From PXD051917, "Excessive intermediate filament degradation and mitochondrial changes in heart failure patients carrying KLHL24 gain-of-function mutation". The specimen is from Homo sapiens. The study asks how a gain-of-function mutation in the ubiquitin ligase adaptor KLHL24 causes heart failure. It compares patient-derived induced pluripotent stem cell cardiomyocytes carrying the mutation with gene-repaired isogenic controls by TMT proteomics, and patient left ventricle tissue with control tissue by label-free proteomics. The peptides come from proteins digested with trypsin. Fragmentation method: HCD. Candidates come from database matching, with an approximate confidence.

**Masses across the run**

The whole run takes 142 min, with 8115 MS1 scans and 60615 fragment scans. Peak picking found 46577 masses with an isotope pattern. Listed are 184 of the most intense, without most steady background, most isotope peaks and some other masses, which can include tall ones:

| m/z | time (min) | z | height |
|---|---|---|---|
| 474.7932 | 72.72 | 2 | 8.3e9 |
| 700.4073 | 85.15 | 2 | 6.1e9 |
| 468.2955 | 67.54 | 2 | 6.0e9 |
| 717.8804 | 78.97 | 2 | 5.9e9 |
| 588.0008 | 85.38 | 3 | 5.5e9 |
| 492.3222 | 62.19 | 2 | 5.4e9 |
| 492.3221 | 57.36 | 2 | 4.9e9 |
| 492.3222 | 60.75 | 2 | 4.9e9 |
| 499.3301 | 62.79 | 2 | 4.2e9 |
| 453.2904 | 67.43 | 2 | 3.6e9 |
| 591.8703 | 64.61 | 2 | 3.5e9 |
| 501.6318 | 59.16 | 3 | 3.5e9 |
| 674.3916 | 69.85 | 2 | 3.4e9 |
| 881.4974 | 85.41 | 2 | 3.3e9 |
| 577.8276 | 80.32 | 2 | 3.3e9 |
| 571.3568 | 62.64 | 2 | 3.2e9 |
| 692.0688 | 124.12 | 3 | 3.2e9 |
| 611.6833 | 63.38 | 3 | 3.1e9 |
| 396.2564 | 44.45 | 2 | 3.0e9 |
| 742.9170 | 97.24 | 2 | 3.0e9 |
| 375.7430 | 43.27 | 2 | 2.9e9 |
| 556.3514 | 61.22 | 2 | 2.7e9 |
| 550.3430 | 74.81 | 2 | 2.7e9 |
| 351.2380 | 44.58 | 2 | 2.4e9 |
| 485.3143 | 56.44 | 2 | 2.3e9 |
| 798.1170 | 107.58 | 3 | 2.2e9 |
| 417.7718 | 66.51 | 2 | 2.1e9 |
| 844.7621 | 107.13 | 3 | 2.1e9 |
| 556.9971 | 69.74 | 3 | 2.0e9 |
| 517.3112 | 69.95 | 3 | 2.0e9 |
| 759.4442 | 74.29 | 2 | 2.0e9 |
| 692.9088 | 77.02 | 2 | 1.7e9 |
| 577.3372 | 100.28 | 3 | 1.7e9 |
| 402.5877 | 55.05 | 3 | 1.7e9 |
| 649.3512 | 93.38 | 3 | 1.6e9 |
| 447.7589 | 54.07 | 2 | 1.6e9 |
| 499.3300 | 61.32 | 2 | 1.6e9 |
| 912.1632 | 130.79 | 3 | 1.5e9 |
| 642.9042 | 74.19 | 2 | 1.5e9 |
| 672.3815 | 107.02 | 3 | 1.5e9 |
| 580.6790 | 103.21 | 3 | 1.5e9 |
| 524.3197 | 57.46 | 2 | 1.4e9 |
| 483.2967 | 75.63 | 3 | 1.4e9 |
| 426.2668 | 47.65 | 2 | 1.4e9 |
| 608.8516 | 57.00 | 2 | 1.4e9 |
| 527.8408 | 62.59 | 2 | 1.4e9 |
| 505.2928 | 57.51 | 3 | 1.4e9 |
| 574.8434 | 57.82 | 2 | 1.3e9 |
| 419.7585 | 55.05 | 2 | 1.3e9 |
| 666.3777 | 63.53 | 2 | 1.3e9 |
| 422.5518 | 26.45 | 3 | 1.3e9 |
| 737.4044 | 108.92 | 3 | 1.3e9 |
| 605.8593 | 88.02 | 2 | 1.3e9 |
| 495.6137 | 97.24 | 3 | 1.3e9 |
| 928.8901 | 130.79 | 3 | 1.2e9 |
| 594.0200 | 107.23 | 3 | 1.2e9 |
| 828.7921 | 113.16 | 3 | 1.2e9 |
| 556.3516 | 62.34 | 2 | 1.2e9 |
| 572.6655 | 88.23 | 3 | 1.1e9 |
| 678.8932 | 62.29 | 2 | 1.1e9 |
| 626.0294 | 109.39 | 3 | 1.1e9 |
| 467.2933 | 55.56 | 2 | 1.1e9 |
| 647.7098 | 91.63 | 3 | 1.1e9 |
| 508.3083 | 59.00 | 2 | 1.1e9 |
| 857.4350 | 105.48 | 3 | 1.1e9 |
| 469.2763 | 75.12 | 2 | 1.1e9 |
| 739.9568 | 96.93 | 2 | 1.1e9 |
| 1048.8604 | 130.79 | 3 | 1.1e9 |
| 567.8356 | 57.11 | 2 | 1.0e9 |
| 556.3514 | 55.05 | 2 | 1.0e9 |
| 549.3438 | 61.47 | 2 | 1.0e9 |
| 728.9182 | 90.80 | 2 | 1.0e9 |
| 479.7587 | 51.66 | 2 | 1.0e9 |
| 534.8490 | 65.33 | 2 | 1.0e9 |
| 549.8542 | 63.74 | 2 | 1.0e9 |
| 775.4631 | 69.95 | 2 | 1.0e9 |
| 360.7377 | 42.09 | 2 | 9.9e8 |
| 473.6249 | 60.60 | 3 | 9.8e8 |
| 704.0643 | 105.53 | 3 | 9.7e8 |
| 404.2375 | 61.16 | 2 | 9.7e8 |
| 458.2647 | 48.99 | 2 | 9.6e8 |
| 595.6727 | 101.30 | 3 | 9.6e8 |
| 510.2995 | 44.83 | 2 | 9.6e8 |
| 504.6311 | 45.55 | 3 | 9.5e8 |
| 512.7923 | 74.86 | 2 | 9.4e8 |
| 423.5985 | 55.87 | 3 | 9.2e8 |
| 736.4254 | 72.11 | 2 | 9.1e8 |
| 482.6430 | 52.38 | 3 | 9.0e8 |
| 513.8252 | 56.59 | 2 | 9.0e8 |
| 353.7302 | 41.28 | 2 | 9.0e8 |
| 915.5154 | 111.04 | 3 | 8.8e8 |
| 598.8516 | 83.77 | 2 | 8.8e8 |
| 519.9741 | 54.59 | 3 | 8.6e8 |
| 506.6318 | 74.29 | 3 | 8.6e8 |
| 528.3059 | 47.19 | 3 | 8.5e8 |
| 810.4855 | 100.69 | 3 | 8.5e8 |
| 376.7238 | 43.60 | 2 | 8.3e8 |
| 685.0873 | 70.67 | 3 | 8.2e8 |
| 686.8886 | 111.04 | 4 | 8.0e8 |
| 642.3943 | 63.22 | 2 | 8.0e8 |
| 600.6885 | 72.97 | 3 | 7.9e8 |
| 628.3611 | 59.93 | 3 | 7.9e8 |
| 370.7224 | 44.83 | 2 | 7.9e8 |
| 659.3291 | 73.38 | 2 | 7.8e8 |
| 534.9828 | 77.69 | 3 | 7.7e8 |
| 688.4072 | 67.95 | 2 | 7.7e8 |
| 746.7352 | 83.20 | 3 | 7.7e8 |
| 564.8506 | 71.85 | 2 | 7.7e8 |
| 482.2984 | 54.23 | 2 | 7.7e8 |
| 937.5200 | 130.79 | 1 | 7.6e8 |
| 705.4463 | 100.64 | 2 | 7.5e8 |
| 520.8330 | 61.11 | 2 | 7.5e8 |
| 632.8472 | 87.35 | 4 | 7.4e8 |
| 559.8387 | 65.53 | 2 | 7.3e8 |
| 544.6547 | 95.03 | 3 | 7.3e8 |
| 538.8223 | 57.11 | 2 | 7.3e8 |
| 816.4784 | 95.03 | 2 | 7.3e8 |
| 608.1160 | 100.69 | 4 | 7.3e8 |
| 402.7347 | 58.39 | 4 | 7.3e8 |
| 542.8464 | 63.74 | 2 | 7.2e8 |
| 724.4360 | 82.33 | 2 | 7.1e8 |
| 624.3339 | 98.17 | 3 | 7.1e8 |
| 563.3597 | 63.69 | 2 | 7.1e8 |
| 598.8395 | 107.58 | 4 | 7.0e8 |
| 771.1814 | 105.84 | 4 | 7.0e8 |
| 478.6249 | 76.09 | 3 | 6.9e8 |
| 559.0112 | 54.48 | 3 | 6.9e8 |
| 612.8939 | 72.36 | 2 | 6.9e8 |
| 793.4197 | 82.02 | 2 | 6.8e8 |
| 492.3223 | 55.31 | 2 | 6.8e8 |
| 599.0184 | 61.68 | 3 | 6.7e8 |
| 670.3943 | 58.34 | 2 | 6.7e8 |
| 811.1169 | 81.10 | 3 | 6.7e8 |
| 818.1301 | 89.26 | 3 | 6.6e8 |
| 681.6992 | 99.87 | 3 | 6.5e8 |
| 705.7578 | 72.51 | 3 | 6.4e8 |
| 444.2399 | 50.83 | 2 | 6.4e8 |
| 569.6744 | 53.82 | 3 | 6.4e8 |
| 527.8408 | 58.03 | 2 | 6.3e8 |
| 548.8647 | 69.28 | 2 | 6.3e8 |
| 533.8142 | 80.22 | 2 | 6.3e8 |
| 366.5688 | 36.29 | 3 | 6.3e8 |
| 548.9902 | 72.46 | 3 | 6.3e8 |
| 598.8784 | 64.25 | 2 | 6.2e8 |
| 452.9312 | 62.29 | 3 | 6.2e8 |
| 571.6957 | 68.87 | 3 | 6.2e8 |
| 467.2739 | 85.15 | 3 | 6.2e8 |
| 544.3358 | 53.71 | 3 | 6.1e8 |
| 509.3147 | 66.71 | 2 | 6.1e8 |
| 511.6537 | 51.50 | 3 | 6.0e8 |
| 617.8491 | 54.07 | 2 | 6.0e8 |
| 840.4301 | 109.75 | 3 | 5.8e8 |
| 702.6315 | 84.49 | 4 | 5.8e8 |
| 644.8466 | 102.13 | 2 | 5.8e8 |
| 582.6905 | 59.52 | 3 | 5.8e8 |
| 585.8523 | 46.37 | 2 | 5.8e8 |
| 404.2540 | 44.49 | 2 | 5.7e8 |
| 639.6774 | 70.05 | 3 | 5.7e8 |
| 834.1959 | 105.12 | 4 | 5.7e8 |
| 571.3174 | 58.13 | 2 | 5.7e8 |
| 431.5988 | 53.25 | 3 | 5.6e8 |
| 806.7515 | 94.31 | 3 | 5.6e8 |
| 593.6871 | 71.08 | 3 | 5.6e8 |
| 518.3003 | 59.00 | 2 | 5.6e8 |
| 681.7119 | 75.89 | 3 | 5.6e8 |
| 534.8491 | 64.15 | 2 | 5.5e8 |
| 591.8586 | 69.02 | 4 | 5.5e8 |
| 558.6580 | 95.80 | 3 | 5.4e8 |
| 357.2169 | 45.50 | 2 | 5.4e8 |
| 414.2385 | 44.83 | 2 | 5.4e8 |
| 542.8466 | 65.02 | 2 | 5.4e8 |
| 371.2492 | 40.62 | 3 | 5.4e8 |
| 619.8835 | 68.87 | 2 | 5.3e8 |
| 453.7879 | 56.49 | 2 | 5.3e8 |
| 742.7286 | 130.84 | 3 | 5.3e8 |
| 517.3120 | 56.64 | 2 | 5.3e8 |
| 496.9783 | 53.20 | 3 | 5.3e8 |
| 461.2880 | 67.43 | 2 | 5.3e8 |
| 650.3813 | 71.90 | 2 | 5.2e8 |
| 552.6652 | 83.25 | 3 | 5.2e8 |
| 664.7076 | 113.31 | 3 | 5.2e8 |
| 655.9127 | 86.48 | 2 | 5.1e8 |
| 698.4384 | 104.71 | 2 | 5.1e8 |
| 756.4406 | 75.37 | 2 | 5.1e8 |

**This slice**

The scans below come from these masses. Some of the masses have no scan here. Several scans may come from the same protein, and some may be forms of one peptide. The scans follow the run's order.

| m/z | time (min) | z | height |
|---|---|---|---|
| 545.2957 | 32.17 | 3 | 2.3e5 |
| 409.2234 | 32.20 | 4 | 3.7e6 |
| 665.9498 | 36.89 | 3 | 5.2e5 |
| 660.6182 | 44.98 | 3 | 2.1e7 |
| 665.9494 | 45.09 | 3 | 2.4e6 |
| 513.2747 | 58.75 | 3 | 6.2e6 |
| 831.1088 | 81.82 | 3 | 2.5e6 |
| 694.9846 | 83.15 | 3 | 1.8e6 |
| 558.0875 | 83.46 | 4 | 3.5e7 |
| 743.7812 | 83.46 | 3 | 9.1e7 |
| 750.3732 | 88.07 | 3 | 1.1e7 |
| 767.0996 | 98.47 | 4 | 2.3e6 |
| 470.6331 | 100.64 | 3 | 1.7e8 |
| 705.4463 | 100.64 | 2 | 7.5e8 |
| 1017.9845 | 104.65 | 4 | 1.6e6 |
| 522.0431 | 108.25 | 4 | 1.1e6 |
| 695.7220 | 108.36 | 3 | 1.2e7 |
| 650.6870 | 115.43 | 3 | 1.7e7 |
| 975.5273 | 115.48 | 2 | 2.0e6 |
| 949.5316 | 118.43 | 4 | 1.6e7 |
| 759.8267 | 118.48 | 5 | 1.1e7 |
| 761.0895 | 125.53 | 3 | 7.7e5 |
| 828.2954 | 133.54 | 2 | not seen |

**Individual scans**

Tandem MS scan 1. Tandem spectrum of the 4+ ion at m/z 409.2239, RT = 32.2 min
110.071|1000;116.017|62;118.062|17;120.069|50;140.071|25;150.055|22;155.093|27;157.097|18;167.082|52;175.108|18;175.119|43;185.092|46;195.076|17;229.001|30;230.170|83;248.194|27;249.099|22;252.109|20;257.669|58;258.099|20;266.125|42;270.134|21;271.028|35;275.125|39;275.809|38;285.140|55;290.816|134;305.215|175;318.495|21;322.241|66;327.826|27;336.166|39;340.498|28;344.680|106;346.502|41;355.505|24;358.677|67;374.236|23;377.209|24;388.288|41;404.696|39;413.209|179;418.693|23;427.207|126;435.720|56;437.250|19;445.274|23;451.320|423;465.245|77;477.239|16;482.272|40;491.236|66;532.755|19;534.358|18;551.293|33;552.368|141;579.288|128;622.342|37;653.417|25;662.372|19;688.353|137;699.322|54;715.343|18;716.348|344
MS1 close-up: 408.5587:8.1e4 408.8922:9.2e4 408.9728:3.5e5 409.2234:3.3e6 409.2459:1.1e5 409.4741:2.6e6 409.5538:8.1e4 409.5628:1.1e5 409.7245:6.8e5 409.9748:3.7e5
Ion assignments: 110.071 imm(H) | 252.109 int NH | 266.125 int HQ | 275.125 int HH | 285.140 b4(3+) | 305.215 intact tag | 327.826 b5(3+) | 358.677 b3(2+) | 418.693 b4-NH3(2+) | 427.207 b4(2+) | 437.250 a1 | 451.320 y1 | 465.245 b1 | 491.236 b5(2+) | 532.755 b6-H2O(2+) | 534.358 y2-H2O | 551.293 a2 | 552.368 y2 | 579.288 b2 | 653.417 y3 | 688.353 a3 | 699.322 b3-NH3 | 716.348 b3
Match: [TMTpro]-C[Carbamidomethyl]NHHQTTK[TMTpro] (prob. 99%)
Source protein: Transmembrane protein 201 (TMEM201, Q5SNT2)

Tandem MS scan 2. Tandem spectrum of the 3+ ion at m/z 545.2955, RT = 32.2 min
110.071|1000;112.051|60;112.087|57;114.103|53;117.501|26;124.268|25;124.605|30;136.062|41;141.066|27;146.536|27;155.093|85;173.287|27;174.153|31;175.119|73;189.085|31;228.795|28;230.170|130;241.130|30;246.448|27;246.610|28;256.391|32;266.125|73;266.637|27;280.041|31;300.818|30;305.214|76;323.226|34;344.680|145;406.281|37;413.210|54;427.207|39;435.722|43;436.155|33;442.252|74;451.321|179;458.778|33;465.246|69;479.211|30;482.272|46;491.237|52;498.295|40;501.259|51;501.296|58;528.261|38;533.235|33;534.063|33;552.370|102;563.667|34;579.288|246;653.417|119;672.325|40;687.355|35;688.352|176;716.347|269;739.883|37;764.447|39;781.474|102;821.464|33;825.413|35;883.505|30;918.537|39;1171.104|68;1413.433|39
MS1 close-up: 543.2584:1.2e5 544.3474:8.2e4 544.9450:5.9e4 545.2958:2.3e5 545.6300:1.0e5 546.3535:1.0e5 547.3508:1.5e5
Same neutral mass as scan 1, at another charge and at about the same time. Recurring here: that scan's b1, b2, b3, b4(2+), b5(2+), y1, y2 and y3.
Ion assignments: 110.071 imm(H) | 266.125 int HQ | 305.214 intact tag | 427.207 b4(2+) | 451.321 y1 | 465.246 b1 | 491.237 b5(2+) | 552.370 y2 | 579.288 b2 | 653.417 y3 | 688.352 a3 | 716.347 b3 | 764.447 y4-NH3 | 781.474 y4 | 918.537 y5
Match: [TMTpro]-C[Carbamidomethyl]NHHQTTK[TMTpro] (prob. 99%)
Source protein: Transmembrane protein 201 (TMEM201, Q5SNT2)

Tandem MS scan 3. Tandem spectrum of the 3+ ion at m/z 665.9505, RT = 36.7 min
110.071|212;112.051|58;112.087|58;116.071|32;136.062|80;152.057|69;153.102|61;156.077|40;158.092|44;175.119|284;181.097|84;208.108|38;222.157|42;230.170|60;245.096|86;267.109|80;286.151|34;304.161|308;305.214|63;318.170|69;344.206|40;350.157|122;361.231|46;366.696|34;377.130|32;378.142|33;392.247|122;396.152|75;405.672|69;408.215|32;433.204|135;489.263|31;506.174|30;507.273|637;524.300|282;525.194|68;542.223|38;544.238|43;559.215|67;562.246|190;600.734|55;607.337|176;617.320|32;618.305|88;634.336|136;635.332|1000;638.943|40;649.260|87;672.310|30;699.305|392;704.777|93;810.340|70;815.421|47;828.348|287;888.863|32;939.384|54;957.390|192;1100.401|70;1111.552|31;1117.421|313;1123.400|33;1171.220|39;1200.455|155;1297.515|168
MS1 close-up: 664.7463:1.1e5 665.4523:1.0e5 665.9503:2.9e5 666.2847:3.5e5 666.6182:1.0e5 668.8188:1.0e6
Ion assignments: 110.071 imm(H) | 112.087 imm(R-NH3) | 158.092 y1-NH3 | 175.119 y1 | 245.096 int PM[Oxidation] | 267.109 int EH | 286.151 y2-H2O | 304.161 y2 | 305.214 intact tag | 350.157 y5(2+) | 378.142 int EEH-H2O | 392.247 b1 | 396.152 int EEH | 405.672 y6-H2O(2+) | 433.204 y3 | 489.263 b2-H2O | 507.273 b2 | 525.194 int EEHE | 544.238 y4-H2O | 559.215 y8(2+) | 562.246 y4 | 607.337 a3 | 617.320 b3-H2O | 618.305 b3-NH3 | 635.332 b3 | 699.305 y5 | 810.340 y6-H2O | 815.421 b5-CH4SO | 828.348 y6 | 939.384 y7-H2O | 957.390 y7 | 1100.401 y8-NH3 | 1117.421 y8 | 1200.455 y9-CH4SO | 1297.515 y10-CH4SO
Match: [TMTpro]-SDQPM[Oxidation]C[Carbamidomethyl]EEHEEER (prob. 99%)
Source protein: Tripartite motif-containing protein 55 (TRIM55, Q9BYV6)

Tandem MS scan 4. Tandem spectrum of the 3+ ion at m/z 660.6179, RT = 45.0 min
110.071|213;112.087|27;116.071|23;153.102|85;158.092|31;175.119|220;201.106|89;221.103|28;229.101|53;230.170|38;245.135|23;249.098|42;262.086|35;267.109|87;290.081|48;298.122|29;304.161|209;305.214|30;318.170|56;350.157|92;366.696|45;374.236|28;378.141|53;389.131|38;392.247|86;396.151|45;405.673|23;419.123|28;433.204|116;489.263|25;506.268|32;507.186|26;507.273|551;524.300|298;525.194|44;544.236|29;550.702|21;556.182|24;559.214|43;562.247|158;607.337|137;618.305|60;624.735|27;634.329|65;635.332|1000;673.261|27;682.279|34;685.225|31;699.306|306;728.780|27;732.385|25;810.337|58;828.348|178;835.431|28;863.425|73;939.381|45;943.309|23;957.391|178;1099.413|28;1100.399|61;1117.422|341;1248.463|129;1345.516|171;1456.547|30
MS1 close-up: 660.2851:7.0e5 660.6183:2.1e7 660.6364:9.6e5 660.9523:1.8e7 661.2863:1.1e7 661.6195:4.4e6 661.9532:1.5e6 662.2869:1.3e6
Against scan 3, this peptide measures about 16.00 Da lighter. Recurring here: scan 3's y3, y4, y5, y5(2+), y6, y7, y8 and y8(2+).
Ion assignments: 110.071 imm(H) | 112.087 imm(R-NH3) | 158.092 y1-NH3 | 175.119 y1 | 201.106 int PM-CO | 229.101 int PM | 249.098 int EH-H2O | 262.086 int C[Carbamidomethyl]E-CO | 267.109 int EH | 290.081 int C[Carbamidomethyl]E | 304.161 y2 | 305.214 intact tag | 350.157 y5(2+) | 378.141 int EEH-H2O | 389.131 int PMC[Carbamidomethyl] | 392.247 b1 | 396.151 int EEH | 405.673 y6-H2O(2+) | 419.123 int C[Carbamidomethyl]EE | 433.204 y3 | 489.263 b2-H2O | 507.273 b2 | 525.194 int EEHE | 544.236 y4-H2O | 550.702 y8-NH3(2+) | 556.182 int C[Carbamidomethyl]EEH | 559.214 y8(2+) | 562.247 y4 | 607.337 a3 | 618.305 b3-NH3 | 624.735 y9(2+) | 635.332 b3 | 673.261 y10(2+) | 682.279 y5-NH3 | 699.306 y5 | 728.780 y11-NH3(2+) | 732.385 b4 | 810.337 y6-H2O | 828.348 y6 | 835.431 a5 | 863.425 b5 | 939.381 y7-H2O | 957.391 y7 | 1099.413 y8-H2O | 1100.399 y8-NH3 | 1117.422 y8 | 1248.463 y9 | 1345.516 y10 | 1456.547 y11-NH3
Match: [TMTpro]-SDQPMC[Carbamidomethyl]EEHEEER (prob. 99%)
Source protein: Tripartite motif-containing protein 55 (TRIM55, Q9BYV6)

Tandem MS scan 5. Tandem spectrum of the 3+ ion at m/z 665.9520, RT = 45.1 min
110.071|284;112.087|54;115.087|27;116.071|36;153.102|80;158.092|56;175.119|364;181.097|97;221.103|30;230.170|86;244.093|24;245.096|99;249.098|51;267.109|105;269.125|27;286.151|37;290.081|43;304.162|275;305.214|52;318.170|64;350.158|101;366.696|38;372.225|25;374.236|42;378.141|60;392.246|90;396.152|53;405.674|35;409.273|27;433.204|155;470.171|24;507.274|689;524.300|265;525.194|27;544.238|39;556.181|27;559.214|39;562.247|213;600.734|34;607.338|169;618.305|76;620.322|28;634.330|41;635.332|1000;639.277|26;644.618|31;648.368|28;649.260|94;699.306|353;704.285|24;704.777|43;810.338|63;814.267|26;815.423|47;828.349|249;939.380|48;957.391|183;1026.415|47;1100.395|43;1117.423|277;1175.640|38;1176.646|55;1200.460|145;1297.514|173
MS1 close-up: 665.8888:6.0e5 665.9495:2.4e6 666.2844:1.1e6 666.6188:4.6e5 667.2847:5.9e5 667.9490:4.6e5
The same precursor as scan 3, but 8 min later. The peaks in common include that scan's y3, y4, y5, y5(2+), y6, y7, y8 and y8(2+).
Ion assignments: 110.071 imm(H) | 112.087 imm(R-NH3) | 158.092 y1-NH3 | 175.119 y1 | 244.093 int DQ | 245.096 int PM[Oxidation] | 249.098 int EH-H2O | 267.109 int EH | 286.151 y2-H2O | 290.081 int C[Carbamidomethyl]E | 304.162 y2 | 305.214 intact tag | 350.158 y5(2+) | 378.141 int EEH-H2O | 392.246 b1 | 396.152 int EEH | 405.674 y6-H2O(2+) | 433.204 y3 | 507.274 b2 | 525.194 int EEHE | 544.238 y4-H2O | 556.181 int C[Carbamidomethyl]EEH | 559.214 y8(2+) | 562.247 y4 | 607.338 a3 | 618.305 b3-NH3 | 635.332 b3 | 644.618 precursor-CH4SO(3+) | 699.306 y5 | 810.338 y6-H2O | 815.423 b5-CH4SO | 828.349 y6 | 939.380 y7-H2O | 957.391 y7 | 1100.395 y8-NH3 | 1117.423 y8 | 1200.460 y9-CH4SO | 1297.514 y10-CH4SO
Match: [TMTpro]-SDQPM[Oxidation]C[Carbamidomethyl]EEHEEER (prob. 99%)
Source protein: Tripartite motif-containing protein 55 (TRIM55, Q9BYV6)

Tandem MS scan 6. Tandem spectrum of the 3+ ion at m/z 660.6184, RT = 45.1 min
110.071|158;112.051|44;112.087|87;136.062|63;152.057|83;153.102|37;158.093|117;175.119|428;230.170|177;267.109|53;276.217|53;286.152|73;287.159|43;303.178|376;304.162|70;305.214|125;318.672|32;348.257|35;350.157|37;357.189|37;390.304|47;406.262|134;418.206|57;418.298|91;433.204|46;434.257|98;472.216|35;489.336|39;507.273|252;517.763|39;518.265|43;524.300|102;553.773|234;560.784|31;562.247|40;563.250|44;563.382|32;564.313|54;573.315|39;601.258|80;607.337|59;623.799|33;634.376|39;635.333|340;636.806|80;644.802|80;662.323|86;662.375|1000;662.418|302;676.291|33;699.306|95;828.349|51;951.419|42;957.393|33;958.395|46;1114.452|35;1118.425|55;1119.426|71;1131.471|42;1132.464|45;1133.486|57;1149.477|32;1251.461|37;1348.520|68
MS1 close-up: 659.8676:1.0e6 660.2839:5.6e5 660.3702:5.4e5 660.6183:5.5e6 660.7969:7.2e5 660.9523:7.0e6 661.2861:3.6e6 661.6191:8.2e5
Same precursor as scan 4 and at about the same time. Shared peaks include scan 4's y1, y2, y3, y4, y5, y5(2+), y6 and y7.
Ion assignments: 110.071 imm(H) | 112.087 imm(R-NH3) | 158.093 y1-NH3 | 175.119 y1 | 286.152 y2-H2O | 304.162 y2 | 305.214 intact tag | 350.157 y5(2+) | 433.204 y3 | 507.273 b2 | 562.247 y4 | 607.337 a3 | 635.333 b3 | 699.306 y5 | 828.349 y6 | 957.393 y7
Match: [TMTpro]-SDQPMC[Carbamidomethyl]EEHEEER (prob. 99%)
Source protein: Tripartite motif-containing protein 55 (TRIM55, Q9BYV6)

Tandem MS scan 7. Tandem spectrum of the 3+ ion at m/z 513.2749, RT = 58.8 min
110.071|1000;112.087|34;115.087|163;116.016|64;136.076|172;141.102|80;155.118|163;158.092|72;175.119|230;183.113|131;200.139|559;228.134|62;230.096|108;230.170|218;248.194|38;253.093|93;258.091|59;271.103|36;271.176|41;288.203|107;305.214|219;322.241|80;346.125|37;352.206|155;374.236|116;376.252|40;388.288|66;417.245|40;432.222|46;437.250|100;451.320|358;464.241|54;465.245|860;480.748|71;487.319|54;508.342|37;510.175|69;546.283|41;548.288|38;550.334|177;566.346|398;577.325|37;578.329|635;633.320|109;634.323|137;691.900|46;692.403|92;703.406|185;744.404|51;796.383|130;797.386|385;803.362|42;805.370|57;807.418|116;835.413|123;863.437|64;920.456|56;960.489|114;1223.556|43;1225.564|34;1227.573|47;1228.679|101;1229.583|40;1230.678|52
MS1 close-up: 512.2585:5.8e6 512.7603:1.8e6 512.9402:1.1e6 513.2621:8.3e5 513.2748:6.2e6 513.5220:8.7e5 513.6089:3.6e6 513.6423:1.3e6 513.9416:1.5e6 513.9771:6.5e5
Ion assignments: 110.071 imm(H) | 230.096 int PC[Carbamidomethyl]-CO | 253.093 int HD | 258.091 int PC[Carbamidomethyl] | 305.214 intact tag | 352.206 y3(2+) | 432.222 y4(2+) | 437.250 a1 | 451.320 y1 | 465.245 b1 | 480.748 y5(2+) | 510.175 int PC[Carbamidomethyl]HD | 550.334 a2 | 566.346 y2 | 578.329 b2 | 703.406 y3 | 807.418 a4 | 835.413 b4 | 863.437 y4 | 960.489 y5
Match: [TMTpro]-C[Carbamidomethyl]LPC[Carbamidomethyl]HDK[TMTpro] (prob. 99%)
Source protein: LIM and senescent cell antigen-like-containing domain protein 1 (LIMS1, P48059) (or a close relative)

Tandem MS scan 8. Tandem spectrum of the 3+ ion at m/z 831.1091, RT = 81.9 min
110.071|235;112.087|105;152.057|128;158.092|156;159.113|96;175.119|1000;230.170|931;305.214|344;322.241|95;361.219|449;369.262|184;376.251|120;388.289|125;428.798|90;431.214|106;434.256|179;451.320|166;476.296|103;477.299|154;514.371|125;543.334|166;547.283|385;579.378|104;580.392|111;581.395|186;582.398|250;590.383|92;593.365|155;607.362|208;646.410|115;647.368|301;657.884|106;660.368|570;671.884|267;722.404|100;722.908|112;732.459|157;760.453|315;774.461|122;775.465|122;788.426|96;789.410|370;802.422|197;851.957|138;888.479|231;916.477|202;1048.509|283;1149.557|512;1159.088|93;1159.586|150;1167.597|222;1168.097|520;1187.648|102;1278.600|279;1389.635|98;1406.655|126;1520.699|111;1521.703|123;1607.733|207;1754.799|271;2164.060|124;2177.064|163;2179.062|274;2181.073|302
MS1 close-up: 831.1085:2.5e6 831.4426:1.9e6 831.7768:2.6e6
Ion assignments: 112.087 imm(R-NH3) | 158.092 y1-NH3 | 175.119 y1 | 305.214 intact tag | 361.219 y3 | 369.262 b1(2+) | 543.334 b4(2+) | 547.283 y5 | 607.362 b5(2+) | 660.368 y6 | 671.884 b6(2+) | 722.404 b7(2+) | 722.908 b7(2+) 13C | 789.410 y7 | 802.422 b8(2+) | 851.957 b9(2+) | 888.479 y8 | 916.477 b10(2+) | 1048.509 y9 | 1149.557 y10 | 1278.600 y11 | 1389.635 y12-NH3 | 1406.655 y12 | 1520.699 y13 | 1521.703 y13 13C | 1607.733 y14 | 1754.799 y15
Match: [TMTpro]-K[TMTpro]FSNQETC[Carbamidomethyl]VEIGESVR (prob. 99%)
Source protein: Ribose-phosphate pyrophosphokinase 1 (PRPS1, P60891)

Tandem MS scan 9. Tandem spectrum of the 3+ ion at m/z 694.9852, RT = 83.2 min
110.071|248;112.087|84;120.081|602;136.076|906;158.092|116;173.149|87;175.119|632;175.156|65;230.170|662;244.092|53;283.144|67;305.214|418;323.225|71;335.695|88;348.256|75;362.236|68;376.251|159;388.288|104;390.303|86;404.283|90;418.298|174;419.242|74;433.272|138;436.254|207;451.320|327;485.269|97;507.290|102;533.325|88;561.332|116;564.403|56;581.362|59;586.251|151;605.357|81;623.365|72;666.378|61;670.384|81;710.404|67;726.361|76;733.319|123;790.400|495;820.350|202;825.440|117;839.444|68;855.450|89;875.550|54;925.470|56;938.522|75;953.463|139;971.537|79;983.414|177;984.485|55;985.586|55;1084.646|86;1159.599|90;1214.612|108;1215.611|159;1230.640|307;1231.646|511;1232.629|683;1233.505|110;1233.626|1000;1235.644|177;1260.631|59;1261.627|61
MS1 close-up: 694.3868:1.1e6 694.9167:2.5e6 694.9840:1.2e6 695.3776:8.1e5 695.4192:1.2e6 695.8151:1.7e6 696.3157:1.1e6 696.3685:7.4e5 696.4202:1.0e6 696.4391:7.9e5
Ion assignments: 110.071 imm(H) | 112.087 imm(R-NH3) | 120.081 imm(F) | 136.076 imm(Y) | 158.092 y1-NH3 | 175.119 y1 | 305.214 intact tag | 362.236 b1 | 433.272 b2 | 561.332 b3 | 586.251 y5 | 733.319 y6 | 790.400 b6 | 820.350 y7 | 925.470 a7 | 953.463 b7 | 983.414 y8
Match: [TMTpro]-GAQGGDYFYSFGGC[Carbamidomethyl]HR (prob. 99%)
Source protein: Sulfiredoxin-1 (SRXN1, Q9BYN0)

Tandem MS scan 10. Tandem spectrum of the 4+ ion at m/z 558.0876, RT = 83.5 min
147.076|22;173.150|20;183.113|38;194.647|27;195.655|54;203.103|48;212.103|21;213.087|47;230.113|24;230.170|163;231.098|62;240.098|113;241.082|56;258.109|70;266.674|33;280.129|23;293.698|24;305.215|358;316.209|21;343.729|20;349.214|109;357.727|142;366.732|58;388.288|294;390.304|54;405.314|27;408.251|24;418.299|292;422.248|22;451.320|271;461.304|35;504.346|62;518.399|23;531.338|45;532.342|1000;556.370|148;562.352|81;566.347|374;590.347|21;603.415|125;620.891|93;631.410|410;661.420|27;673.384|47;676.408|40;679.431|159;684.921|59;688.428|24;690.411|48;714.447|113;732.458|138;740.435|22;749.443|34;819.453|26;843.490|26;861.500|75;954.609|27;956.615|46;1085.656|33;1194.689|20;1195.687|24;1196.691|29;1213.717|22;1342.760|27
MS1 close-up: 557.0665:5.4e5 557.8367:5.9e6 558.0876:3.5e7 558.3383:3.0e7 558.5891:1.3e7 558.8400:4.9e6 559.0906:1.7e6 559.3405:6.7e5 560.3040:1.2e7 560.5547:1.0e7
Ion assignments: 203.103 int TE-CO | 213.087 int TE-H2O | 230.113 int EQ-CO | 231.098 int TE | 240.098 int EQ-H2O | 258.109 int EQ | 305.215 intact tag | 390.304 a1 | 418.299 b1 | 451.320 y1 | 504.346 a2 | 532.342 b2 | 556.370 y4(2+) | 562.352 int EK[TMTpro] | 566.347 y2 | 603.415 a3 | 620.891 y5(2+) | 631.410 b3 | 661.420 y3-H2O | 676.408 y6-NH3(2+) | 679.431 y3 | 684.921 y6(2+) | 690.411 int QEK[TMTpro] | 714.447 b4-H2O | 732.458 b4 | 740.435 y7-H2O(2+) | 749.443 y7(2+) | 819.453 int EQEK[TMTpro] | 843.490 b5-H2O | 861.500 b5
Match: [TMTpro]-LNVTEQEK[TMTpro]IDK[TMTpro] (prob. 99%)
Source protein: Alpha-enolase (ENO1, P06733)

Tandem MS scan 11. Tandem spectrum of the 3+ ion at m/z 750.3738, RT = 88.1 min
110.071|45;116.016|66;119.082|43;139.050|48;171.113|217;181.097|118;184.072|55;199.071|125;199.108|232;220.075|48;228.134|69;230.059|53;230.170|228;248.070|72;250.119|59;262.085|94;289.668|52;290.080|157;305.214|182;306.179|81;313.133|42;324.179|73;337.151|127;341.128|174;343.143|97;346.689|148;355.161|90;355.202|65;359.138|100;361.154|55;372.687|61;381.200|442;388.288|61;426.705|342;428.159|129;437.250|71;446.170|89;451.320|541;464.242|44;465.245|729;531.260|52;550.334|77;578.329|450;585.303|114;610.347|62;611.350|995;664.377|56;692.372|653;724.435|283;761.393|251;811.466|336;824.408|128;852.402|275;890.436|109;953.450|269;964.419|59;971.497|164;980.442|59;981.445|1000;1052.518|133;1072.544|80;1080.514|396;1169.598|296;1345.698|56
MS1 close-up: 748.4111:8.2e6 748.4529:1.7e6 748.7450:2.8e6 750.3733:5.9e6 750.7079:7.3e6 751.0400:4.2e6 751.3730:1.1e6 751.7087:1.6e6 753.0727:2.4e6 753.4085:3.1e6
Ion assignments: 171.113 int PT-CO | 181.097 int PT-H2O | 199.108 int PT | 220.075 int C[Carbamidomethyl]S-CO | 228.134 int LN | 230.059 int C[Carbamidomethyl]S-H2O | 248.070 int C[Carbamidomethyl]S | 262.085 int TC[Carbamidomethyl] | 290.080 int C[Carbamidomethyl]E | 305.214 intact tag | 306.179 y2(2+) | 341.128 int PTC[Carbamidomethyl]-H2O | 343.143 int C[Carbamidomethyl]SL-H2O | 359.138 int PTC[Carbamidomethyl] | 361.154 int C[Carbamidomethyl]SL | 437.250 a1 | 446.170 int PTC[Carbamidomethyl]S | 451.320 y1 | 465.245 b1 | 550.334 a2 | 578.329 b2 | 585.303 y7(2+) | 611.350 y2 | 664.377 a3 | 692.372 b3 | 724.435 y3 | 811.466 y4 | 824.408 a4 | 852.402 b4 | 953.450 a5 | 964.419 b5-NH3 | 971.497 y5 | 981.445 b5 | 1052.518 a6 | 1072.544 y6 | 1080.514 b6 | 1169.598 y7
Match: [TMTpro]-C[Carbamidomethyl]LNC[Carbamidomethyl]EVPTC[Carbamidomethyl]SLC[Carbamidomethyl]K[TMTpro] (prob. 99%)
Source protein: Tripartite motif-containing protein 55 (TRIM55, Q9BYV6)

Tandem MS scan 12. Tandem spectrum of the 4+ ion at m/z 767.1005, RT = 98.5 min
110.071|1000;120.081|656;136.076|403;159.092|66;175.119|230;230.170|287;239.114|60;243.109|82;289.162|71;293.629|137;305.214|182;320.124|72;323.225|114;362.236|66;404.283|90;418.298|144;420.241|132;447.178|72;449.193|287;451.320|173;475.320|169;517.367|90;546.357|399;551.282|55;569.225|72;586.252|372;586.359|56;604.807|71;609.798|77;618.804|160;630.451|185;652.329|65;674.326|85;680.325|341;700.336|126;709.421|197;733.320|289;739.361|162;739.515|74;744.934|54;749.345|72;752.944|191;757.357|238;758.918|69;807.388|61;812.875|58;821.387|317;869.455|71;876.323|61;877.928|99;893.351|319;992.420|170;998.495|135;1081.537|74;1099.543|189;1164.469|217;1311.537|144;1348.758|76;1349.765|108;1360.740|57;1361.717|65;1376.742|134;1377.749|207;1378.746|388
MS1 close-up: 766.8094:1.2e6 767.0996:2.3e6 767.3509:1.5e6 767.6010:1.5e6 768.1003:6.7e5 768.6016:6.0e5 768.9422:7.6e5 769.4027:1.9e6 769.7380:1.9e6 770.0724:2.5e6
Ion assignments: 110.071 imm(H) | 120.081 imm(F) | 136.076 imm(Y) | 175.119 y1 | 239.114 int TH | 243.109 int NQ | 289.162 y2 | 293.629 y4(2+) | 305.214 intact tag | 320.124 int FGD | 362.236 b1 | 447.178 y6(2+) | 449.193 y3 | 475.320 b2 | 546.357 b3 | 569.225 y4-NH3 | 586.252 y4 | 609.798 b8-H2O(2+) | 618.804 b8(2+) | 700.336 b9(2+) | 709.421 b4 | 733.320 y5 | 757.357 b10(2+) | 812.875 b11-NH3(2+) | 821.387 b11(2+) | 869.455 b5 | 876.323 y6-NH3 | 877.928 b12(2+) | 893.351 y6 | 992.420 y7 | 998.495 b6 | 1081.537 b7-H2O | 1099.543 b7 | 1164.469 y9 | 1311.537 y10
Match: [TMTpro]-GLAYC[Carbamidomethyl]ETHYNQLFGDVC[Carbamidomethyl]FHC[Carbamidomethyl]NR (prob. 99%)
Source protein: LIM and senescent cell antigen-like-containing domain protein 1 (LIMS1, P48059)

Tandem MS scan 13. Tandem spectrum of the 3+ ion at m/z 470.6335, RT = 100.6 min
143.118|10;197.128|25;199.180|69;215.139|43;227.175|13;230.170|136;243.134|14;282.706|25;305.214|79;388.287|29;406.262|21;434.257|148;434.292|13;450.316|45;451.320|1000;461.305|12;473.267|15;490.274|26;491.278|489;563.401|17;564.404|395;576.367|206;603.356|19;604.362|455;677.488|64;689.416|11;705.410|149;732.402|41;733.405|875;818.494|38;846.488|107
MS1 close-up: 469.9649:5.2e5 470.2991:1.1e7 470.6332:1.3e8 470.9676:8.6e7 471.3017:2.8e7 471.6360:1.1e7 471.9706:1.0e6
Ion assignments: 199.180 int LL-CO | 215.139 int LE-CO | 227.175 int LL | 243.134 int LE | 282.706 y2(2+) | 305.214 intact tag | 406.262 a1 | 434.257 b1 | 434.292 y1-NH3 | 451.320 y1 | 473.267 b2-H2O | 491.278 b2 | 564.404 y2 | 576.367 a3 | 604.362 b3 | 677.488 y3 | 705.410 a4 | 733.405 b4 | 818.494 a5 | 846.488 b5
Match: [TMTpro]-EGLELLK[TMTpro] (prob. 90%); alternatively [TMTpro]-EGIEILK[TMTpro] (prob. 5%)
The sequence fits with Ile and with Leu.
Source protein: Alpha-enolase (ENO1, P06733) (or a close relative)

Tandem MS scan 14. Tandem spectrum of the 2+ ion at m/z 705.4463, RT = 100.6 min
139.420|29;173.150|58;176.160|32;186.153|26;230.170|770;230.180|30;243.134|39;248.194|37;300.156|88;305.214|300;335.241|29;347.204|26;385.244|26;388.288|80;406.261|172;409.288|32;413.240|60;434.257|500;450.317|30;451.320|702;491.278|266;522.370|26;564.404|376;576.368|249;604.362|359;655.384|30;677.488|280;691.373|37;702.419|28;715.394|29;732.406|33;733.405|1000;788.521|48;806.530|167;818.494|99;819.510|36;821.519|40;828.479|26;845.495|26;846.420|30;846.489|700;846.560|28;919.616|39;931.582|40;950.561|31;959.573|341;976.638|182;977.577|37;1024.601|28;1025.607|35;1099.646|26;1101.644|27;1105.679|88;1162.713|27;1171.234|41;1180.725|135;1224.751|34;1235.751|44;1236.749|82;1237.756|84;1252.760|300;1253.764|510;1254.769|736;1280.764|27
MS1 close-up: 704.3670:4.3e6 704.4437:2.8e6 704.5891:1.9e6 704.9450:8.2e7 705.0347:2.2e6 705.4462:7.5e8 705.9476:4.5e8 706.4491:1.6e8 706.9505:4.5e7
Same neutral mass as scan 13, in a different charge state and at about the same time. Shared peaks include that scan's b1, b2, b3, b4, b5, y1, y2 and y3.
Ion assignments: 243.134 int LE | 300.156 int GLE | 305.214 intact tag | 406.261 a1 | 413.240 int GLEL | 434.257 b1 | 451.320 y1 | 491.278 b2 | 564.404 y2 | 576.368 a3 | 604.362 b3 | 677.488 y3 | 715.394 b4-H2O | 733.405 b4 | 788.521 y4-H2O | 806.530 y4 | 818.494 a5 | 828.479 b5-H2O | 846.489 b5 | 919.616 y5 | 931.582 a6 | 959.573 b6 | 976.638 y6
Match: [TMTpro]-EGLELLK[TMTpro] (prob. 90%); alternatively [TMTpro]-EGIEILK[TMTpro] (prob. 5%)
The sequence fits with Ile and with Leu.
Source protein: Alpha-enolase (ENO1, P06733) (or a close relative)

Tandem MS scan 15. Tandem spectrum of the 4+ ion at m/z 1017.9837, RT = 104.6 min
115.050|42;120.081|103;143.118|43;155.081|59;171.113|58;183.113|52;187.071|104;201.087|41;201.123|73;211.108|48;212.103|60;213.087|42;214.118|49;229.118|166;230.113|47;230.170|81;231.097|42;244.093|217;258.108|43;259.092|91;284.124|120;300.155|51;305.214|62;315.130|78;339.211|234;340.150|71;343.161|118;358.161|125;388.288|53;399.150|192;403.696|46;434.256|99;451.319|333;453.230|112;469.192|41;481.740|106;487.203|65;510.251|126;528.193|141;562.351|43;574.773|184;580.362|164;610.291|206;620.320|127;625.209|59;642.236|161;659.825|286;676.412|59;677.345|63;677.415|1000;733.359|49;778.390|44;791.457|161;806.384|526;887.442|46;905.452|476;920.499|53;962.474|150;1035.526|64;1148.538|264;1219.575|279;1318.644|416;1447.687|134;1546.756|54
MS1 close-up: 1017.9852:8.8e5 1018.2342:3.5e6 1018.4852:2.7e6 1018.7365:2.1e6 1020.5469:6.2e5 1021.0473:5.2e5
Ion assignments: 115.050 int GG | 120.081 imm(F) | 143.118 int AV-CO | 155.081 int PG | 171.113 int AV | 187.071 int GE | 201.087 int EA | 201.123 int EV-CO | 211.108 int EV-H2O | 212.103 int NP | 213.087 int TE-H2O | 214.118 int NV | 229.118 int EV | 230.113 int QT | 231.097 int TE | 244.093 int EN | 258.108 int GEA | 259.092 int EE | 284.124 int PGE | 300.155 int EAV | 305.214 intact tag | 315.130 int GGEA | 339.211 y3(2+) | 340.150 int EVE-H2O | 343.161 int VEN | 358.161 int EVE | 399.150 int PGED | 434.256 b1 | 451.319 y1 | 487.203 int EVEE | 528.193 int PGEDE | 562.351 y2-H2O | 580.362 y2 | 620.320 b3 | 642.236 int PGEDEN | 659.825 y9(2+) | 677.345 b4 | 677.415 y3 | 733.359 y10(2+) | 778.390 a5 | 791.457 y4 | 806.384 b5 | 887.442 b6-H2O | 905.452 b6 | 920.499 y5 | 962.474 b7 | 1035.526 y6 | 1148.538 b9 | 1219.575 b10 | 1318.644 b11 | 1447.687 b12 | 1546.756 b13
Match: [TMTpro]-EGEGEVGGEAVEVEEVENVQTEFPGEDENPEK[TMTpro] (prob. 99%)
Source protein: Tripartite motif-containing protein 55 (TRIM55, Q9BYV6)

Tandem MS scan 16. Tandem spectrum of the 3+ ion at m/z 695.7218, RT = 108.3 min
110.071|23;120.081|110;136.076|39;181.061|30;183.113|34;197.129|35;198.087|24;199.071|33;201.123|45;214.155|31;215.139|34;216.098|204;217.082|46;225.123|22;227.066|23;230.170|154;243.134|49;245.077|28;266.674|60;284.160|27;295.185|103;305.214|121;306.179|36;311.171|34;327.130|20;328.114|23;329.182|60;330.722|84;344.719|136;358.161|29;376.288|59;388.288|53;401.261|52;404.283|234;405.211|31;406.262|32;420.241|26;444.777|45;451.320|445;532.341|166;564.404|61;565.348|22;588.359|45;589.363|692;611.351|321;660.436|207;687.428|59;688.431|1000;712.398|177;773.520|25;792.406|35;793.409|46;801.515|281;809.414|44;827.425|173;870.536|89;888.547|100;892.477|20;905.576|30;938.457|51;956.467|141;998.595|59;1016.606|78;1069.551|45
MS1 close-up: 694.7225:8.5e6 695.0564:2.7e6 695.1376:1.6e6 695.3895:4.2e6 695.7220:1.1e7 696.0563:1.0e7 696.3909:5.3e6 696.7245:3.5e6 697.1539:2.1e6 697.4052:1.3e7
Ion assignments: 183.113 int IS-H2O | 198.087 int SQ-H2O | 199.071 int DT-H2O | 201.123 int IS | 215.139 int LE-CO | 216.098 int SQ | 217.082 int DT | 225.123 int LE-H2O | 227.066 int ED-H2O | 243.134 int LE | 245.077 int ED | 305.214 intact tag | 306.179 y2(2+) | 311.171 int ISQ-H2O | 329.182 int ISQ | 358.161 int LED | 376.288 a1 | 404.283 b1 | 405.211 y4-H2O(2+) | 451.320 y1 | 532.341 b2 | 589.363 b3 | 611.351 y2 | 660.436 a4 | 688.431 b4 | 712.398 y3 | 773.520 a5 | 801.515 b5 | 809.414 y4-H2O | 827.425 y4 | 870.536 b6-H2O | 888.547 b6 | 938.457 y5-H2O | 956.467 y5 | 998.595 b7-H2O | 1016.606 b7 | 1069.551 y6
Match: [TMTpro]-VQGVISQLEDTC[Carbamidomethyl]K[TMTpro] (prob. 99%)
Source protein: Tripartite motif-containing protein 55 (TRIM55, Q9BYV6)

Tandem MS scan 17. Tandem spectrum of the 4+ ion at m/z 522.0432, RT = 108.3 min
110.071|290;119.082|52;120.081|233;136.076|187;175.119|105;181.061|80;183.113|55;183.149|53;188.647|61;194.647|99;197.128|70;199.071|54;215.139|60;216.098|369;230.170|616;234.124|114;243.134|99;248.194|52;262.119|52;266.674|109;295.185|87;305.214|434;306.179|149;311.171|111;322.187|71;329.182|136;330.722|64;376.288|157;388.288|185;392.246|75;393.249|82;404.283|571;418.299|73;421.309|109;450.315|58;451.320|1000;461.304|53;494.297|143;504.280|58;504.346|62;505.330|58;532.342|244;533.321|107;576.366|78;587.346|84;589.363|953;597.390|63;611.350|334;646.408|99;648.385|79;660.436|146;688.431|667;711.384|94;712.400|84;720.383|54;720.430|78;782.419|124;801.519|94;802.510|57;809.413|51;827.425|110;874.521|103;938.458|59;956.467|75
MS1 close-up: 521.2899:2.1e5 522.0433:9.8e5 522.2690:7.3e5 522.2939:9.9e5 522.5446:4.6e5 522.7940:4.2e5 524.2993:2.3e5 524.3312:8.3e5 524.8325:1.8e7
Same neutral mass as scan 16, at another charge and at about the same time. Shared peaks include that scan's b4, b5, y1, y2, y2(2+), y3, y4 and y5.
Ion assignments: 215.139 int LE-CO | 216.098 int SQ | 243.134 int LE | 305.214 intact tag | 306.179 y2(2+) | 311.171 int ISQ-H2O | 329.182 int ISQ | 376.288 a1 | 404.283 b1 | 451.320 y1 | 504.346 a2 | 532.342 b2 | 589.363 b3 | 611.350 y2 | 660.436 a4 | 688.431 b4 | 712.400 y3 | 801.519 b5 | 809.413 y4-H2O | 827.425 y4 | 938.458 y5-H2O | 956.467 y5
Match: [TMTpro]-VQGVISQLEDTC[Carbamidomethyl]K[TMTpro] (prob. 99%)
Source protein: Tripartite motif-containing protein 55 (TRIM55, Q9BYV6)

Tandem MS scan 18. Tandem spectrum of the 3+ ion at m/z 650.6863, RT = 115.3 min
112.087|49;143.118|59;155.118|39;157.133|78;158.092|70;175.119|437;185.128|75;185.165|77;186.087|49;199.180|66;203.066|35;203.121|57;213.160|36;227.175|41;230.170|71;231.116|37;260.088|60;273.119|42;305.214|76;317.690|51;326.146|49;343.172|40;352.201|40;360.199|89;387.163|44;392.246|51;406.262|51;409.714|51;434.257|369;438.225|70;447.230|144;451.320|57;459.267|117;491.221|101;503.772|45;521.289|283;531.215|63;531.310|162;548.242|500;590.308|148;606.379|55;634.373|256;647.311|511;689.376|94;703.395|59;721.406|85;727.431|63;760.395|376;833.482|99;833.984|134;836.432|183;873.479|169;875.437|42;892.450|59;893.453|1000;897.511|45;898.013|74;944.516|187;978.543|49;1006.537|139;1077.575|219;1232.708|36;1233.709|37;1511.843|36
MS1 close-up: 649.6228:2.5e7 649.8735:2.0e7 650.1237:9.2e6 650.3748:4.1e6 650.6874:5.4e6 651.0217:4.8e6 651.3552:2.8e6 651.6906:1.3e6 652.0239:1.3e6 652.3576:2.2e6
Ion assignments: 112.087 imm(R-NH3) | 157.133 int IA-CO | 158.092 y1-NH3 | 175.119 y1 | 185.128 int IA | 185.165 int LV-CO | 199.180 int IL-CO | 203.066 int SD | 213.160 int LV | 227.175 int IL | 260.088 int SDG | 273.119 y2-NH3 | 305.214 intact tag | 387.163 y3-NH3 | 392.246 b1 | 491.221 y4 | 521.289 b2 | 531.215 y5-NH3 | 548.242 y5 | 606.379 a3 | 634.373 b3 | 647.311 y6 | 703.395 b4-H2O | 721.406 b4 | 760.395 y7 | 836.432 b5 | 873.479 y8 | 875.437 b6-H2O | 893.453 b6 | 944.516 y9 | 978.543 a7 | 1006.537 b7 | 1077.575 b8
Match: [TMTpro]-SELSDGIAILVGSNDR (prob. 99%)
Source protein: Tripartite motif-containing protein 55 (TRIM55, Q9BYV6)
Likely co-fragmented peptide: [TMTpro]-EPPVLITRPLEDQLVMVGQR, 4+, precursor 649.37. Ions: 360.199 y3 | 459.267 y4 | 531.310 b2 | 590.308 y5 | 689.376 y6 | 727.431 b4

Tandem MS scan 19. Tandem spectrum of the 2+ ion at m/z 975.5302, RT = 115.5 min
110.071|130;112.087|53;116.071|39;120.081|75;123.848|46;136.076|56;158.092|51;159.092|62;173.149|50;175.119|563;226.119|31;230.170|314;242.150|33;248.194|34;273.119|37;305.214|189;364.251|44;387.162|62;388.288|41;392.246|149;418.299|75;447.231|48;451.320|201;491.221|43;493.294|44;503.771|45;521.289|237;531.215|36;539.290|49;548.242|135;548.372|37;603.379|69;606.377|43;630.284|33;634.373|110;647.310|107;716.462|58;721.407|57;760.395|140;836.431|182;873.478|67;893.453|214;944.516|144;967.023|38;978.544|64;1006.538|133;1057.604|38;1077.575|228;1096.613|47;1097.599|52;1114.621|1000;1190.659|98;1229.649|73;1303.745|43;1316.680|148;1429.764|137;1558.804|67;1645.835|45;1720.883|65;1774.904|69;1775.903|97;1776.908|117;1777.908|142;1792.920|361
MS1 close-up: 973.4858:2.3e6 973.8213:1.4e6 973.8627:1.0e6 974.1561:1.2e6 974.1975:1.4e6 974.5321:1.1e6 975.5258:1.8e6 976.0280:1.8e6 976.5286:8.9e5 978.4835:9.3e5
The same neutral mass as scan 18, at another charge and at about the same time. The peaks in common include scan 18's b8, y1, y4, y5, y6, y7, y8 and y9.
Ion assignments: 112.087 imm(R-NH3) | 158.092 y1-NH3 | 175.119 y1 | 242.150 int GIA | 273.119 y2-NH3 | 305.214 intact tag | 364.251 a1 | 387.162 y3-NH3 | 392.246 b1 | 491.221 y4 | 493.294 a2 | 521.289 b2 | 531.215 y5-NH3 | 548.242 y5 | 606.377 a3 | 630.284 y6-NH3 | 634.373 b3 | 647.310 y6 | 721.407 b4 | 760.395 y7 | 836.431 b5 | 873.478 y8 | 893.453 b6 | 944.516 y9 | 967.023 precursor-NH3(2+) | 978.544 a7 | 1006.538 b7 | 1057.604 y10 | 1077.575 b8 | 1096.613 y11-H2O | 1097.599 y11-NH3 | 1114.621 y11 | 1190.659 b9 | 1229.649 y12 | 1303.745 b10 | 1316.680 y13 | 1429.764 y14 | 1558.804 y15
Match: [TMTpro]-SELSDGIAILVGSNDR (prob. 99%)
Source protein: Tripartite motif-containing protein 55 (TRIM55, Q9BYV6)

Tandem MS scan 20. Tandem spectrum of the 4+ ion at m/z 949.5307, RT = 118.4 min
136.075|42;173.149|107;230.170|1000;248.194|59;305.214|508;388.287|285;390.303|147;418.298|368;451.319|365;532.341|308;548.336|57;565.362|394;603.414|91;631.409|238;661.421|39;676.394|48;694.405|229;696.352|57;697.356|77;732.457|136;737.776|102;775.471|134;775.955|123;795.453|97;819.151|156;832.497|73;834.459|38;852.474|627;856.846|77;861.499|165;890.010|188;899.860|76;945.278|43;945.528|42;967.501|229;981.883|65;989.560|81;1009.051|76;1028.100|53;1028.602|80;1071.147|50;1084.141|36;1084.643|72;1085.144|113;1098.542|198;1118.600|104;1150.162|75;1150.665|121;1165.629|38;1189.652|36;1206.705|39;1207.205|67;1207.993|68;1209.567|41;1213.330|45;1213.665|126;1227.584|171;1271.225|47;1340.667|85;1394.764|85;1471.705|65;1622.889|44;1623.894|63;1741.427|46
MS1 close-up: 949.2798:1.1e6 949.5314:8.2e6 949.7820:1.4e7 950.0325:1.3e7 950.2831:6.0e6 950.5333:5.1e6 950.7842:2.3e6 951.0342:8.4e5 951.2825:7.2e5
Relative to scan 10, this peptide measures about 1565.77 Da heavier. Recurring here: scan 10's b1, b2, b3, b4, b5 and y1.
Ion assignments: 305.214 intact tag | 390.303 a1 | 418.298 b1 | 451.319 y1 | 532.341 b2 | 548.336 y2-NH3 | 565.362 y2 | 603.414 a3 | 631.409 b3 | 661.421 int K[TMTpro]ID | 676.394 y3-H2O | 694.405 y3 | 732.457 b4 | 737.776 b11(3+) | 775.471 b12(3+) | 775.955 b8(2+) | 795.453 y4 | 819.151 b13(3+) | 832.497 b9(2+) | 834.459 y5-H2O | 852.474 y5 | 856.846 b14(3+) | 861.499 b5 | 890.010 b10(2+) | 899.860 b15(3+) | 945.278 precursor-NH3(4+) | 945.528 precursor-NH3(4+) 13C | 967.501 y6 | 981.883 b17(3+) | 989.560 b6 | 1009.051 y12(2+) | 1098.542 y7 | 1118.600 b7 | 1209.567 y8-H2O | 1227.584 y8 | 1340.667 y9 | 1394.764 y16-H2O(2+) | 1471.705 y10
Match: [TMTpro]-LNVTEQEK[TMTpro]IDK[TMTpro]LMIEMDGTENK[TMTpro] (prob. 99%)
Source protein: Alpha-enolase (ENO1, P06733)

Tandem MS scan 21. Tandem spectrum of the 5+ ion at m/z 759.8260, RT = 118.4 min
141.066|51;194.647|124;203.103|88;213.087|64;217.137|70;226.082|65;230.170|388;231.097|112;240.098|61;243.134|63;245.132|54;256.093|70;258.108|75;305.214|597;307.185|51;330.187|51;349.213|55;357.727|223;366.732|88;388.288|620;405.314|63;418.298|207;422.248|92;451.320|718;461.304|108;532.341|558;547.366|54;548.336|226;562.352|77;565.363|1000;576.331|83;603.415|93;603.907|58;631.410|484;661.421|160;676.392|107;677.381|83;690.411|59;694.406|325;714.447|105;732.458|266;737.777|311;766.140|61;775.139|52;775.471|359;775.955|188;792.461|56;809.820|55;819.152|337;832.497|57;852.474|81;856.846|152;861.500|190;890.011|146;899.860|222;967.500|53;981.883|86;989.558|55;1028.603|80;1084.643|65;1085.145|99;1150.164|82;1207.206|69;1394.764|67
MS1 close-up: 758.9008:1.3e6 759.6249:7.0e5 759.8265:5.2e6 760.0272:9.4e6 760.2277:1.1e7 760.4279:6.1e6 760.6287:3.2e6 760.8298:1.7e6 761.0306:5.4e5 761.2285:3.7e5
The same neutral mass as scan 20, in a different charge state and at about the same time. The peaks in common include scan 20's b14(3+), b15(3+), b17(3+), y1, y2, y3, y5 and y6.
Ion assignments: 203.103 int TE-CO | 213.087 int TE-H2O | 217.137 int LM-CO | 231.097 int TE | 240.098 int EQ-H2O | 243.134 int IE | 245.132 int LM | 258.108 int EQ | 305.214 intact tag | 418.298 b1 | 451.320 y1 | 532.341 b2 | 548.336 y2-NH3 | 562.352 int EK[TMTpro] | 565.363 y2 | 603.415 a3 | 631.410 b3 | 661.421 int K[TMTpro]ID | 676.392 y3-H2O | 677.381 y3-NH3 | 690.411 int QEK[TMTpro] | 694.406 y3 | 714.447 b4-H2O | 732.458 b4 | 737.777 b11(3+) | 775.471 b12(3+) | 775.955 b8(2+) | 792.461 int DK[TMTpro]LM | 819.152 b13(3+) | 832.497 b9(2+) | 852.474 y5 | 856.846 b14(3+) | 861.500 b5 | 890.011 b10(2+) | 899.860 b15(3+) | 967.500 y6 | 981.883 b17(3+) | 989.558 b6 | 1394.764 y16-H2O(2+)
Match: [TMTpro]-LNVTEQEK[TMTpro]IDK[TMTpro]LMIEMDGTENK[TMTpro] (prob. 99%)
Source protein: Alpha-enolase (ENO1, P06733)

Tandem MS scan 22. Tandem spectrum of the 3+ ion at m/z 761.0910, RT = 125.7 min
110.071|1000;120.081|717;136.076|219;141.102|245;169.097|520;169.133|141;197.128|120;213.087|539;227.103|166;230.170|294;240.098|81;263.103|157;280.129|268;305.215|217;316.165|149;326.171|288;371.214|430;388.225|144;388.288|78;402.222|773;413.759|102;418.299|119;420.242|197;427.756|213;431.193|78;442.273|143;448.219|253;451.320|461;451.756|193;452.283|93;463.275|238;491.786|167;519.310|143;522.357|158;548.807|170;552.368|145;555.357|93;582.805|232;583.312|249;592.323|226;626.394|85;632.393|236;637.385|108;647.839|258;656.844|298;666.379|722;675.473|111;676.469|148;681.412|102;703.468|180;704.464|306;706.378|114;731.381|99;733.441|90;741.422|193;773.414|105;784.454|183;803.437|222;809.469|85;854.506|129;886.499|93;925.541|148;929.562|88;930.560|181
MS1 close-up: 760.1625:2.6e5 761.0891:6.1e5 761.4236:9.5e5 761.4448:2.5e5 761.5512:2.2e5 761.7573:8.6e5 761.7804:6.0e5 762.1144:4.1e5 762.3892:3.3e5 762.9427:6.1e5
Ion assignments: 110.071 imm(H) | 120.081 imm(F) | 263.103 y2-NH3 | 280.129 y2 | 305.215 intact tag | 316.165 int PAF | 371.214 b4(2+) | 427.756 b5(2+) | 431.193 y4-NH3 | 442.273 b1 | 448.219 y4 | 463.275 b6(2+) | 491.786 b7(2+) | 548.807 b8(2+) | 555.357 b2 | 583.312 b9-H2O(2+) | 592.323 b9(2+) | 626.394 b3 | 647.839 b10-H2O(2+) | 656.844 b10(2+) | 706.378 b11(2+) | 741.422 b4 | 854.506 b5 | 925.541 b6
Match: [TMTpro]-HIADLAGNSEVILPVPAFN (prob. 99%)
Source protein: Alpha-enolase (ENO1, P06733)

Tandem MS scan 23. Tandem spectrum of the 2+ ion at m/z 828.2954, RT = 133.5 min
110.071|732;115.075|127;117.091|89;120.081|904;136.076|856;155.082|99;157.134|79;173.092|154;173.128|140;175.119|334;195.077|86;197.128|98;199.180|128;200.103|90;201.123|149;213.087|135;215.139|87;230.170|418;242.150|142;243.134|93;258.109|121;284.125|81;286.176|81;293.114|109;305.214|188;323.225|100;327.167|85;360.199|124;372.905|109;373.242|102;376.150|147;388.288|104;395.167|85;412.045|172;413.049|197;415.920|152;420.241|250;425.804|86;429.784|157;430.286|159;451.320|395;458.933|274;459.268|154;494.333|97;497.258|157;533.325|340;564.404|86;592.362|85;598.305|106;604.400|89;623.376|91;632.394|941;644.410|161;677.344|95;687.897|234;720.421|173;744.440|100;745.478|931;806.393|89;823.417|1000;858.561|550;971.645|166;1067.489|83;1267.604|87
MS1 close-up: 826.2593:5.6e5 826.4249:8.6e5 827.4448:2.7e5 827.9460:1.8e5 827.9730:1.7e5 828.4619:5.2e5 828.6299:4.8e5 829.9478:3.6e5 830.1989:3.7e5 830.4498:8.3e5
Ion assignments: no ion series assigned
Match: no reliable match
Several fragments fit a peptide of similar m/z: [TMTpro]-DLVILLYETALLSSGFSLEDPQTHANR, 4+, precursor 827.44. Ions: 175.119 y1 | 360.199 y3 | 497.258 y4 | 533.325 b2 | 598.305 y5 | 632.394 b3 | 745.478 b4 | 823.417 y7 | 858.561 b5 | 971.645 b6 | 1067.489 y9 | 1267.604 y11

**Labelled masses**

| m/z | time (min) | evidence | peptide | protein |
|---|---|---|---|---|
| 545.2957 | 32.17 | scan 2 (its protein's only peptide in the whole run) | [TMTpro]-C[Carbamidomethyl]NHHQTTK[TMTpro] | TMEM201 (rests on one peptide) |
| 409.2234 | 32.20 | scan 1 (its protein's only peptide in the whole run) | [TMTpro]-C[Carbamidomethyl]NHHQTTK[TMTpro] | TMEM201 (rests on one peptide) |
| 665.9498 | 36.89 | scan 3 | [TMTpro]-SDQPM[Oxidation]C[Carbamidomethyl]EEHEEER | TRIM55 |
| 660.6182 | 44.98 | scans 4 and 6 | [TMTpro]-SDQPMC[Carbamidomethyl]EEHEEER | TRIM55 |
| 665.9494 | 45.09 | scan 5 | [TMTpro]-SDQPM[Oxidation]C[Carbamidomethyl]EEHEEER | TRIM55 |
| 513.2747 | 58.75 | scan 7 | [TMTpro]-C[Carbamidomethyl]LPC[Carbamidomethyl]HDK[TMTpro] | LIMS1 (or a close relative) |
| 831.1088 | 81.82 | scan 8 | [TMTpro]-K[TMTpro]FSNQETC[Carbamidomethyl]VEIGESVR | PRPS1 |
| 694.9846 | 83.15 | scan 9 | [TMTpro]-GAQGGDYFYSFGGC[Carbamidomethyl]HR | SRXN1 |
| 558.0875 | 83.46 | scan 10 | [TMTpro]-LNVTEQEK[TMTpro]IDK[TMTpro] | ENO1 |
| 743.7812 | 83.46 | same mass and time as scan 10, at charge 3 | [TMTpro]-LNVTEQEK[TMTpro]IDK[TMTpro] | ENO1 |
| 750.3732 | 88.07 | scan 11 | [TMTpro]-C[Carbamidomethyl]LNC[Carbamidomethyl]EVPTC[Carbamidomethyl]SLC[Carbamidomethyl]K[TMTpro] | TRIM55 |
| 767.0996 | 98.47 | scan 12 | [TMTpro]-GLAYC[Carbamidomethyl]ETHYNQLFGDVC[Carbamidomethyl]FHC[Carbamidomethyl]NR | LIMS1 |
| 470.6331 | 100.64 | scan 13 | [TMTpro]-EGLELLK[TMTpro] | ENO1 (or a close relative) |
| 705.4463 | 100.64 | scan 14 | [TMTpro]-EGLELLK[TMTpro] | ENO1 (or a close relative) |
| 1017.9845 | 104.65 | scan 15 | [TMTpro]-EGEGEVGGEAVEVEEVENVQTEFPGEDENPEK[TMTpro] | TRIM55 |
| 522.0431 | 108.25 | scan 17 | [TMTpro]-VQGVISQLEDTC[Carbamidomethyl]K[TMTpro] | TRIM55 |
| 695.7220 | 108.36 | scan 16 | [TMTpro]-VQGVISQLEDTC[Carbamidomethyl]K[TMTpro] | TRIM55 |
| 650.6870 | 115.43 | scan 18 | [TMTpro]-SELSDGIAILVGSNDR | TRIM55 |
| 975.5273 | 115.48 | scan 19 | [TMTpro]-SELSDGIAILVGSNDR | TRIM55 |
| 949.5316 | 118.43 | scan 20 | [TMTpro]-LNVTEQEK[TMTpro]IDK[TMTpro]LMIEMDGTENK[TMTpro] | ENO1 |
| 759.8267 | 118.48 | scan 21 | [TMTpro]-LNVTEQEK[TMTpro]IDK[TMTpro]LMIEMDGTENK[TMTpro] | ENO1 |
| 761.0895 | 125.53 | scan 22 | [TMTpro]-HIADLAGNSEVILPVPAFN | ENO1 |
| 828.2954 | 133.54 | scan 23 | no label | - |

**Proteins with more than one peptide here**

- Scans 3, 4, 5, 6, 11, 15, 16, 17, 18 and 19: 5 peptides of Tripartite motif-containing protein 55 (TRIM55, Q9BYV6). These scans cover residues 119-131, 136-148, 170-198 and 344-375 of its 548 residues.
- Scans 7 and 12: 2 peptides of LIM and senescent cell antigen-like-containing domain protein 1 (LIMS1, P48059). These scans cover residues 181-187 and 236-257 of its 325 residues. 1 of the peptides could also come from a close relative.
- Scans 10, 13, 14, 20, 21 and 22: 4 peptides of Alpha-enolase (ENO1, P06733). These scans cover residues 82-103, 133-151 and 222-228 of its 434 residues. 1 of the peptides could also come from a close relative.